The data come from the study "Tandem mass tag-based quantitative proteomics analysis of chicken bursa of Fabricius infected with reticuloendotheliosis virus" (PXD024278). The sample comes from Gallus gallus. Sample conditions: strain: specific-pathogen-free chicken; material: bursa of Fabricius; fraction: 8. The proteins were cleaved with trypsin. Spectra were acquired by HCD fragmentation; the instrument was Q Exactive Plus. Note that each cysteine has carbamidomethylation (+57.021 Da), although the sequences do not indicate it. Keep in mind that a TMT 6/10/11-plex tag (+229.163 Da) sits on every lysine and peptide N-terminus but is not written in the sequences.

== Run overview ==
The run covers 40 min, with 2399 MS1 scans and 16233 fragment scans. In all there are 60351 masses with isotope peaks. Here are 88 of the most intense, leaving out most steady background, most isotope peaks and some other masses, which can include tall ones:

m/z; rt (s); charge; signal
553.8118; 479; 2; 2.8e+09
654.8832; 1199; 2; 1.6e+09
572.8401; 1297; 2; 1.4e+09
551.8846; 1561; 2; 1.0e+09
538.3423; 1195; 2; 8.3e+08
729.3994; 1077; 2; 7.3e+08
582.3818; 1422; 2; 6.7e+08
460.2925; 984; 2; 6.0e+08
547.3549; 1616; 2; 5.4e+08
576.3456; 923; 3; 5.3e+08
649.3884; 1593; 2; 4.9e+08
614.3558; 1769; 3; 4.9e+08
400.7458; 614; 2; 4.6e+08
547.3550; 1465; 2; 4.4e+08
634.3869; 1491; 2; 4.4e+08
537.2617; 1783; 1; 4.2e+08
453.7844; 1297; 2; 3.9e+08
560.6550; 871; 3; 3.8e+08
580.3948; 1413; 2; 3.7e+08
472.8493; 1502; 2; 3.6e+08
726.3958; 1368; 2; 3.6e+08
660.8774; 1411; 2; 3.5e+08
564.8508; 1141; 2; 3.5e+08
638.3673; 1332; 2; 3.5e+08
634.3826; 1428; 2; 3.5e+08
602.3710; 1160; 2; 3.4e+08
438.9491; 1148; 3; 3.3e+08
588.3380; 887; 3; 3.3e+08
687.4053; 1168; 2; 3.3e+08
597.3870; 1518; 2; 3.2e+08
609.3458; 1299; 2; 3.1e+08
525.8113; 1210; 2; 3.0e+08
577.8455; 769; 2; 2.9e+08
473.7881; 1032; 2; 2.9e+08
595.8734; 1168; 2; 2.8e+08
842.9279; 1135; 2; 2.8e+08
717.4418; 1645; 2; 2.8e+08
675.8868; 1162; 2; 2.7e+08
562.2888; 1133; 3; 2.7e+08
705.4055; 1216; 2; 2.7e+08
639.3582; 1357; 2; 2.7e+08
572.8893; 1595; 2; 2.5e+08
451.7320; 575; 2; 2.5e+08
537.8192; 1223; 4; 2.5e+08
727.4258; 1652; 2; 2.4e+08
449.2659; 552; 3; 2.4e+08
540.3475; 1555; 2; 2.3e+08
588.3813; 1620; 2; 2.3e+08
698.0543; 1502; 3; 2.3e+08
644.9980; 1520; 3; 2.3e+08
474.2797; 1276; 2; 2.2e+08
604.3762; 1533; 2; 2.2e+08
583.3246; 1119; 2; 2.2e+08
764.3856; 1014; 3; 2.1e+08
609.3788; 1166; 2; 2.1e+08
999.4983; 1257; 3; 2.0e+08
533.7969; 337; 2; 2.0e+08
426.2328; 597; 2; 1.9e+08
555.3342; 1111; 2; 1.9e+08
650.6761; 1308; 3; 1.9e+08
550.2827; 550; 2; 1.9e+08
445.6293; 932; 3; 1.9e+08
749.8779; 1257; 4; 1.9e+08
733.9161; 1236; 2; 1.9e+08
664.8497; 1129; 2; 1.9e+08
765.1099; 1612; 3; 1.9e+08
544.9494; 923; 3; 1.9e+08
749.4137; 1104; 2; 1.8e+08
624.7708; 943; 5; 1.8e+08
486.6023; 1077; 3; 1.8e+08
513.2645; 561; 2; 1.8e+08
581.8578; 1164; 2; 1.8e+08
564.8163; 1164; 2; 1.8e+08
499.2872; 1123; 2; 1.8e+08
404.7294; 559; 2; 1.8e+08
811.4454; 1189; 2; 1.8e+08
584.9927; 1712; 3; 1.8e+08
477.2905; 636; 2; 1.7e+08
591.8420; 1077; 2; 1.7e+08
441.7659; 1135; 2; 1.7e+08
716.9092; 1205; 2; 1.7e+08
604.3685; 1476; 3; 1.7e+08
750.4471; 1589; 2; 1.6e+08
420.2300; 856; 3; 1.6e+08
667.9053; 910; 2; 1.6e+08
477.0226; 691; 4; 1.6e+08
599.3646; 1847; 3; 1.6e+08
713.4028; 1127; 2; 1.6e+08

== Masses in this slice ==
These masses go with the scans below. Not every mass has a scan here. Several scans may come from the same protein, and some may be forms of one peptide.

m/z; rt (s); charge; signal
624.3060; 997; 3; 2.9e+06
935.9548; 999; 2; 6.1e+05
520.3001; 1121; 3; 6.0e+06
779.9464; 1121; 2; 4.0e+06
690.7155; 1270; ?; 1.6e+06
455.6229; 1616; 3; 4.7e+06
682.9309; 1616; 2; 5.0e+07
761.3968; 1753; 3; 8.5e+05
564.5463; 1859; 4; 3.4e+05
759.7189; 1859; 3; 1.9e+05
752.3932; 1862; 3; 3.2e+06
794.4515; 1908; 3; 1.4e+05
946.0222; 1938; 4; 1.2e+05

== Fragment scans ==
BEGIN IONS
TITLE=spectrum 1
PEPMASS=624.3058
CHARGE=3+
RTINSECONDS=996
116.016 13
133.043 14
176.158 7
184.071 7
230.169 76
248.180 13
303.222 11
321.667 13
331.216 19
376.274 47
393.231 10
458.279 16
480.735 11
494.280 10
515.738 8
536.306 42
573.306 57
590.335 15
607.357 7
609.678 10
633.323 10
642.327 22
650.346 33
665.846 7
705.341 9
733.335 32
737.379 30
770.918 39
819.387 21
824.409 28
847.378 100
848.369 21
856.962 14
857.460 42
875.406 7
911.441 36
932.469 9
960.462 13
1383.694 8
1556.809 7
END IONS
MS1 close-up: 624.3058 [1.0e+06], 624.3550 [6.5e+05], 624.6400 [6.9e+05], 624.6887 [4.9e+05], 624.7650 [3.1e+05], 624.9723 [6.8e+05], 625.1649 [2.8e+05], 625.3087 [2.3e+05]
Candidate sequences:
  LDDCNLSSSNCK [99%]
From: Ribonuclease inhibitor (RNH1, A0A8V1A8L5)
Fragment ions: [(847.38, "b5"), (230.17, "whole tag"), (573.31, "b3"), (376.27, "y1"), (536.31, "y2"), (911.44, "y6"), (650.35, "y3"), (733.34, "b4"), (737.38, "y4"), (824.41, "y5"), (819.39, "a5"), (458.28, "b2"), (133.04, "imm. C(cam)"), (960.46, "b6"), (633.32, "y3-17"), (932.47, "a6"), (705.34, "a4")]

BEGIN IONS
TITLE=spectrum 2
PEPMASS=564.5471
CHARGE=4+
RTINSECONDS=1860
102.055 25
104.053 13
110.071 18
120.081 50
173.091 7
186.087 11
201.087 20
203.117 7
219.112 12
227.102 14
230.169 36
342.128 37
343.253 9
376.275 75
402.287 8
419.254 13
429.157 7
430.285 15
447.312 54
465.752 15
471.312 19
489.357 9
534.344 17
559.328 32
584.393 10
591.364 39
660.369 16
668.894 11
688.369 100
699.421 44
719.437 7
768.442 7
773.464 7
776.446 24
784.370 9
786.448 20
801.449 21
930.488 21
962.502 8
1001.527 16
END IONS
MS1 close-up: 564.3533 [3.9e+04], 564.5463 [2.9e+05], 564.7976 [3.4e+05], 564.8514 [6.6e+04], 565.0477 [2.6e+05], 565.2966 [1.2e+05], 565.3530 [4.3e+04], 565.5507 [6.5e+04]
Candidate sequences:
  TVEEIEAFMAEGQGSAK [99%]
From: Xaa-Pro dipeptidase (RCJMB04_10d1, Q5ZKL3)
Fragment ions: [(688.37, "b4"), (376.28, "y1"), (447.31, "y2"), (120.08, "imm. F"), (591.36, "y4"), (230.17, "whole tag"), (559.33, "b3"), (102.06, "imm. E"), (776.45, "y6"), (801.45, "b5"), (930.49, "b6"), (201.09, "int. EA"), (534.34, "y3"), (1001.53, "b7"), (430.29, "b2"), (104.05, "imm. M"), (219.11, "int. AF"), (186.09, "int. GQ"), (402.29, "a2"), (773.46, "a5"), (173.09, "int. EA-28")]

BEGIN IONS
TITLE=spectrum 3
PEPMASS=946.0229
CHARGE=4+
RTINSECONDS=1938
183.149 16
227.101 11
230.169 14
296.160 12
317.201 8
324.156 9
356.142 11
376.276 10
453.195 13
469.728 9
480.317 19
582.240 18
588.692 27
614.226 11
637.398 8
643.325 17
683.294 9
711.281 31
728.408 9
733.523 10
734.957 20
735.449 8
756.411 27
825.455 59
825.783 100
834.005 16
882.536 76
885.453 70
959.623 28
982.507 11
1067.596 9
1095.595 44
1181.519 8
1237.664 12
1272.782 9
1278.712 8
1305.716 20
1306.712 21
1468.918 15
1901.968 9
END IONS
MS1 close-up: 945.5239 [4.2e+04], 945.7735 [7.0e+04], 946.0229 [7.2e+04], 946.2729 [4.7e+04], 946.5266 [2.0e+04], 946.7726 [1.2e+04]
Candidate sequences:
  SYYLEPLPLPPEEEEPPTPVALEPEKK selected as M+2 [99%]
From: Mediator complex subunit 12 (MED12, A0A8V0Z691)
Fragment ions: [(825.78, "y18^3+ isotope"), (882.54, "y12^2+"), (885.45, "b5"), (825.46, "y18^3+"), (1095.60, "b7"), (711.28, "int. PPEEEE"), (959.62, "y4"), (588.69, "y12^3+"), (756.41, "b4"), (1306.71, "b9 isotope"), (734.96, "y9^2+"), (1305.72, "b9"), (480.32, "y4^2+"), (582.24, "int. PPEEE"), (643.33, "b3"), (834.01, "y11^2+"), (1468.92, "y9"), (230.17, "whole tag"), (453.20, "int. PPEE"), (1237.66, "y18^2+"), (296.16, "int. PPT"), (227.10, "int. EP"), (356.14, "int. PEE"), (614.23, "int. PEEEE"), (982.51, "b6"), (733.52, "y2"), (376.28, "y1"), (1272.78, "y7"), (324.16, "int. PPE"), (1067.60, "y15-17^2+"), (317.20, "b1")]

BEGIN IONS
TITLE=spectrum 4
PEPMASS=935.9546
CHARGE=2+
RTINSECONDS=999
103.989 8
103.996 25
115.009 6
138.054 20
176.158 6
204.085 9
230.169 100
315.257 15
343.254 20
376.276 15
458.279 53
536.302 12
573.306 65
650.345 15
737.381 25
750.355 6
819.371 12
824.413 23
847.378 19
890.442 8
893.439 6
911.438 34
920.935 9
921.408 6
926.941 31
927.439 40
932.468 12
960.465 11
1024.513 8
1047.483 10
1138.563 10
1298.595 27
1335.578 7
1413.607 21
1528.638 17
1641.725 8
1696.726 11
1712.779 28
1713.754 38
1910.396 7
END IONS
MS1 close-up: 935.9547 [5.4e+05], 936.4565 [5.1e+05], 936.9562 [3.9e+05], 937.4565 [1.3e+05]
The same neutral mass as scan 1, at another charge and at about the same time. Shared peaks include scan 1's b5, b6, y1, y2, y3, y4, y5 and y6.
Candidate sequences:
  LDDCNLSSSNCK [99%]
From: Ribonuclease inhibitor (RNH1, A0A8V1A8L5)
Fragment ions: [(230.17, "whole tag"), (573.31, "b3"), (458.28, "b2"), (927.44, "p-17^2+"), (911.44, "y6"), (926.94, "p-18^2+"), (1298.60, "y9"), (737.38, "y4"), (824.41, "y5"), (1413.61, "y10"), (343.25, "b1"), (847.38, "b5"), (1528.64, "y11"), (376.28, "y1"), (650.35, "y3"), (315.26, "a1"), (536.30, "y2"), (932.47, "a6"), (960.47, "b6"), (1047.48, "b7"), (1138.56, "y8"), (1024.51, "y7"), (1335.58, "b10"), (893.44, "y6-18")]

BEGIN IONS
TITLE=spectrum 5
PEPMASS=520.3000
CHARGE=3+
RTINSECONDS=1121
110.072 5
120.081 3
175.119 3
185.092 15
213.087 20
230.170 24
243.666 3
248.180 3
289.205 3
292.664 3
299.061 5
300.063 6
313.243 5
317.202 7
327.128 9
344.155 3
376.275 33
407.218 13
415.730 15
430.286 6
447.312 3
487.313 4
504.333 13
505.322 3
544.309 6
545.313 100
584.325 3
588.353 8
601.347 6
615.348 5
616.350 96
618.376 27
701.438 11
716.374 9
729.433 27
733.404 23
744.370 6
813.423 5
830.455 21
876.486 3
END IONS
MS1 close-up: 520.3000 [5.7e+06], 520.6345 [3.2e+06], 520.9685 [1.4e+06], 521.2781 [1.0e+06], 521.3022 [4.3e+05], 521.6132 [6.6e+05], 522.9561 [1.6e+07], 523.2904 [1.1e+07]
Candidate sequences:
  SIDAIPDNQK [99%]
From: F-actin-capping protein subunit beta isoforms 1 and 2 (CAPZB, P14315)
Fragment ions: [(545.31, "b3"), (616.35, "b4"), (376.28, "y1"), (729.43, "b5"), (618.38, "y3"), (230.17, "whole tag"), (733.40, "y4"), (830.46, "y5"), (213.09, "int. PD"), (185.09, "int. PD-28"), (415.73, "y5^2+"), (504.33, "y2"), (407.22, "y5-17^2+"), (701.44, "a5"), (716.37, "y4-17"), (327.13, "int. PDN"), (588.35, "a4"), (317.20, "b1"), (430.29, "b2"), (601.35, "y3-17"), (813.42, "y5-17"), (289.21, "a1")]

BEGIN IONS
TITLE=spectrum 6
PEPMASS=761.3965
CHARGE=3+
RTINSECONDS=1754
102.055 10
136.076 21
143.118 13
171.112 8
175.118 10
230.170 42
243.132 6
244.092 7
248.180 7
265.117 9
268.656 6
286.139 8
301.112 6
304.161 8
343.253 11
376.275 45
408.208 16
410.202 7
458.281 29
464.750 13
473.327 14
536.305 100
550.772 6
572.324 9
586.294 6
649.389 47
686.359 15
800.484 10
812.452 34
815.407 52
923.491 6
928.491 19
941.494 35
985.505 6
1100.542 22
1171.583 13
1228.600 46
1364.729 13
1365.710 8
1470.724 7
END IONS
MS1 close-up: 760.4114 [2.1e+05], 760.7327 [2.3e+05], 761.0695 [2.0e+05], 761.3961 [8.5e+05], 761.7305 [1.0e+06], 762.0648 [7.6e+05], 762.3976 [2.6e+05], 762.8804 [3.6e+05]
Candidate sequences:
  LN[Deamidated]NNELGDAGIEYLCK [95%]
From: Ribonuclease inhibitor (RNH1, A0A8V1A8L5)
Fragment ions: [(536.31, "y2"), (815.41, "b5"), (649.39, "y3"), (1228.60, "b10"), (376.28, "y1"), (230.17, "whole tag"), (941.49, "y5"), (812.45, "y4"), (458.28, "b2"), (1100.54, "b8"), (136.08, "imm. Y"), (928.49, "b6"), (686.36, "b4"), (143.12, "int. LG-28"), (1171.58, "b9"), (343.25, "b1"), (102.06, "imm. E"), (572.32, "b3"), (286.14, "int. LGD"), (171.11, "int. LG"), (244.09, "int. NE"), (1470.72, "b12"), (923.49, "y5-18"), (243.13, "int. EL"), (301.11, "int. GDAG"), (268.66, "y2^2+"), (985.51, "b7")]

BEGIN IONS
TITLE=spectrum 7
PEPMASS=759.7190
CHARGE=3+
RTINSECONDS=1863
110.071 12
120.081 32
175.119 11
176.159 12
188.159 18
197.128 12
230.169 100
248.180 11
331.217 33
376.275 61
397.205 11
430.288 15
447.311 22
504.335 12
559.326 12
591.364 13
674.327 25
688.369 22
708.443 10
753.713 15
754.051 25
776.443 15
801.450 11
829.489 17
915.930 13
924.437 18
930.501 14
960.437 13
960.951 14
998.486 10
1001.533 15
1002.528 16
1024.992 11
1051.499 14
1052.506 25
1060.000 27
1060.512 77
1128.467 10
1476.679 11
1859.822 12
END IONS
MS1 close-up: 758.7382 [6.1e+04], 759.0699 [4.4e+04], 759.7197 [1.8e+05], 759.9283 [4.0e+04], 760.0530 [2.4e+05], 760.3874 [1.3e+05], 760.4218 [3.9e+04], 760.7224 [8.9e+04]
Against scan 2, this peptide measures about 21.98 Da heavier. The peaks in common include scan 2's b4, b5, b6, b7, y1, y2, y4 and y6.
Candidate sequences:
  TVEEIEAFMAEGQGSAK with a sodium ion in place of a proton (+21.982 Da) (unlocalised) [90%]
From: Xaa-Pro dipeptidase (RCJMB04_10d1, Q5ZKL3)
Fragment ions: [(230.17, "whole tag"), (376.28, "y1"), (331.22, "b1"), (120.08, "imm. F"), (674.33, "y11^2+"), (754.05, "p-18^3+ isotope"), (447.31, "y2"), (688.37, "b4"), (924.44, "y15^2+"), (1002.53, "b7 isotope"), (753.71, "p-18^3+"), (776.44, "y6"), (430.29, "b2"), (1001.53, "b7"), (930.50, "b6"), (591.36, "y4"), (559.33, "b3"), (1476.68, "y12"), (801.45, "b5")]

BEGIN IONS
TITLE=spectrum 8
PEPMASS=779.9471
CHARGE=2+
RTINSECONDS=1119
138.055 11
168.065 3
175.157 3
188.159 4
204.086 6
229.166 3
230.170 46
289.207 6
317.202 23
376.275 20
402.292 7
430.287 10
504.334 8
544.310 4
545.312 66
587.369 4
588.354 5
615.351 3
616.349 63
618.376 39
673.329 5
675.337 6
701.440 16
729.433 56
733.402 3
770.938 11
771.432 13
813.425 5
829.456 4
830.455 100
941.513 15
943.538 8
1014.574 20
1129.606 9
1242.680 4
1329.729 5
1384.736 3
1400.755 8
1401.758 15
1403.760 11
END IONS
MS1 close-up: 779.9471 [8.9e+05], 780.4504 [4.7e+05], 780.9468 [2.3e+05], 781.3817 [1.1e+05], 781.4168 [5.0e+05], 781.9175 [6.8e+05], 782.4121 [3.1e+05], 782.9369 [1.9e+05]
The same neutral mass as scan 5, in a different charge state and at about the same time. Recurring here: that scan's b3, b4, b5, y1, y2, y3, y4 and y5.
Candidate sequences:
  SIDAIPDNQK [99%]
From: F-actin-capping protein subunit beta isoforms 1 and 2 (CAPZB, P14315)
Fragment ions: [(830.46, "y5"), (545.31, "b3"), (616.35, "b4"), (729.43, "b5"), (230.17, "whole tag"), (618.38, "y3"), (317.20, "b1"), (1014.57, "y7"), (376.28, "y1"), (701.44, "a5"), (941.51, "b7"), (771.43, "p-17^2+"), (770.94, "p-18^2+"), (430.29, "b2"), (1129.61, "y8"), (943.54, "y6"), (504.33, "y2"), (402.29, "a2"), (289.21, "a1"), (813.43, "y5-17"), (588.35, "a4"), (1242.68, "y9"), (733.40, "y4")]

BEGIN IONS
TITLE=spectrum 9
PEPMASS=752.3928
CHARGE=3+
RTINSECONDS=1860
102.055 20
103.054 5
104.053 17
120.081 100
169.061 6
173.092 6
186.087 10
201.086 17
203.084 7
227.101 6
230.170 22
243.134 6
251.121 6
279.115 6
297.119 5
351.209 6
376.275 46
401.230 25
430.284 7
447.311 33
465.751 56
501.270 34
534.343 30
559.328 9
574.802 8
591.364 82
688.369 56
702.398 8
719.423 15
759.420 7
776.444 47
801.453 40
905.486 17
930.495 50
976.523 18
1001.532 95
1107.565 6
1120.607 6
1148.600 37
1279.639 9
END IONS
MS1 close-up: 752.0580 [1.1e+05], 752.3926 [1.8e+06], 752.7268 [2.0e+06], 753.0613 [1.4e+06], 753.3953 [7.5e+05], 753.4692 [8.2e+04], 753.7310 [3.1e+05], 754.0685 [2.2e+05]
The same neutral mass as scan 2, at another charge and at about the same time. Shared peaks include that scan's b5, b6, b7, y1, y2, y3, y4 and y6.
Candidate sequences:
  TVEEIEAFMAEGQGSAK [99%]
From: Xaa-Pro dipeptidase (RCJMB04_10d1, Q5ZKL3)
Fragment ions: [(120.08, "imm. F"), (1001.53, "b7"), (591.36, "y4"), (688.37, "b4"), (930.50, "b6"), (776.44, "y6"), (376.28, "y1"), (801.45, "b5"), (1148.60, "b8"), (447.31, "y2"), (534.34, "y3"), (230.17, "whole tag"), (102.06, "imm. E"), (976.52, "y8"), (905.49, "y7"), (104.05, "imm. M"), (201.09, "int. EA"), (719.42, "y5"), (186.09, "int. GQ"), (559.33, "b3"), (1279.64, "b9"), (702.40, "y5-17"), (759.42, "y6-17"), (430.28, "b2"), (203.08, "int. MA"), (243.13, "int. EI"), (351.21, "y5-18^2+"), (173.09, "int. EA-28"), (1107.57, "y9"), (279.12, "int. FM"), (1120.61, "a8"), (251.12, "int. FM-28")]

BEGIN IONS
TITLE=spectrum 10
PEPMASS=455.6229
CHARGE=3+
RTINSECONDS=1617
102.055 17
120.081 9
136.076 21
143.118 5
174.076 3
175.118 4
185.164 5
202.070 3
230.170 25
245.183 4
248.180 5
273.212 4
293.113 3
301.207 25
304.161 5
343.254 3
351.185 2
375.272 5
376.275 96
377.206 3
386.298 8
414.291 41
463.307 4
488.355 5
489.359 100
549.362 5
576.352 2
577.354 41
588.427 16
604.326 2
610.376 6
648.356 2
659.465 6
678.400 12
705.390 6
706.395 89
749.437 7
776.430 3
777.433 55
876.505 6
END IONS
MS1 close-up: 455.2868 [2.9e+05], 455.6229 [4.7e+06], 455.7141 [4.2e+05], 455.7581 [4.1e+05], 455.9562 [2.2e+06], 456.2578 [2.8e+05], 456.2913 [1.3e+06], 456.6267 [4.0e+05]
Candidate sequences:
  AIYEAVLK [99%]
From: Xaa-Pro dipeptidase (RCJMB04_10d1, Q5ZKL3)
Fragment ions: [(489.36, "y2"), (376.28, "y1"), (706.40, "b4"), (777.43, "b5"), (414.29, "b2"), (577.35, "b3"), (301.21, "b1"), (230.17, "whole tag"), (136.08, "imm. Y"), (102.06, "imm. E"), (588.43, "y3"), (678.40, "a4"), (386.30, "a2"), (749.44, "a5"), (876.51, "b6"), (659.47, "y4"), (549.36, "a3"), (273.21, "a1"), (245.18, "y2^2+"), (293.11, "int. YE")]

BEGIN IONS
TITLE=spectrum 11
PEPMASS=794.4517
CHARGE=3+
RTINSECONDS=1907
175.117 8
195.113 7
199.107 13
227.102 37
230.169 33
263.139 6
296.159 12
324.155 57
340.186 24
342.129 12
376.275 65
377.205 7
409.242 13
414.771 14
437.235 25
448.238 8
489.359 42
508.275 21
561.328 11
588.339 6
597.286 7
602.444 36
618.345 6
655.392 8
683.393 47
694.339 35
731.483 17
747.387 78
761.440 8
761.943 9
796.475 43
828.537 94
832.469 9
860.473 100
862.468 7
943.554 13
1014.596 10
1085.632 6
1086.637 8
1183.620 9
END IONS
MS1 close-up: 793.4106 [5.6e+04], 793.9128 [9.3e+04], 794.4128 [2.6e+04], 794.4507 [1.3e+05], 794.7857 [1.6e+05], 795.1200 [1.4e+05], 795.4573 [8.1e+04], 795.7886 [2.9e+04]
Candidate sequences:
  M[Oxidation]ALGEIPPEIAADPELIK [99%]
From: Trimethylguanosine synthase (TGS1, A0A8V0XK79)
Fragment ions: [(860.47, "b6"), (828.54, "y5"), (747.39, "b5"), (376.28, "y1"), (324.16, "int. PPE"), (683.39, "b5-64"), (796.48, "b6-64"), (489.36, "y2"), (227.10, "int. PE"), (602.44, "y3"), (230.17, "whole tag"), (437.24, "int. EIPP"), (340.19, "int. EIP"), (508.28, "int. PPEIA"), (731.48, "y4"), (414.77, "y5^2+"), (943.55, "y6"), (199.11, "int. PE-28"), (342.13, "int. DPE"), (561.33, "b3"), (1014.60, "y7"), (1183.62, "b9"), (761.94, "y12^2+ isotope"), (655.39, "y10-18^2+"), (448.24, "b2"), (761.44, "y12^2+"), (377.21, "b1"), (195.11, "int. PP"), (597.29, "int. PEIAAD"), (618.35, "b4"), (1085.63, "y8")]

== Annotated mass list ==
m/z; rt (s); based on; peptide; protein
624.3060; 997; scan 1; LDDCNLSSSNCK; RNH1
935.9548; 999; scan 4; LDDCNLSSSNCK; RNH1
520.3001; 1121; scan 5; SIDAIPDNQK; CAPZB
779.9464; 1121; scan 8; SIDAIPDNQK; CAPZB
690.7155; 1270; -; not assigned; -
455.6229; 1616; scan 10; AIYEAVLK; Xaa-Pro dipeptidase (Q5ZKL3)
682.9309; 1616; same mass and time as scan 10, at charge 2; AIYEAVLK; Xaa-Pro dipeptidase (Q5ZKL3)
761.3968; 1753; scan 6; LN[Deamidated]NNELGDAGIEYLCK; RNH1
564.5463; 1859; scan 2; TVEEIEAFMAEGQGSAK; Xaa-Pro dipeptidase (Q5ZKL3)
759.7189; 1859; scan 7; TVEEIEAFMAEGQGSAK with a sodium ion in place of a proton (+21.982 Da); the site is not settled; Xaa-Pro dipeptidase (Q5ZKL3)
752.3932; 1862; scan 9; TVEEIEAFMAEGQGSAK; Xaa-Pro dipeptidase (Q5ZKL3)
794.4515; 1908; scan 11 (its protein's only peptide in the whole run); M[Oxidation]ALGEIPPEIAADPELIK; TGS1 (rests on one peptide)
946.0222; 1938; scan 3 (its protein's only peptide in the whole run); SYYLEPLPLPPEEEEPPTPVALEPEKK selected as M+2; MED12 (rests on one peptide)

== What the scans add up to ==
- Scans 1, 4 and 6: 2 peptides of Ribonuclease inhibitor (RNH1, A0A8V1A8L5). These scans cover residues 165-176 and 193-208 of its 591 residues.
- Scans 2, 7, 9 and 10: 2 peptides of Xaa-Pro dipeptidase (RCJMB04_10d1, Q5ZKL3). These scans cover residues 304-311 and 471-487 of its 497 residues.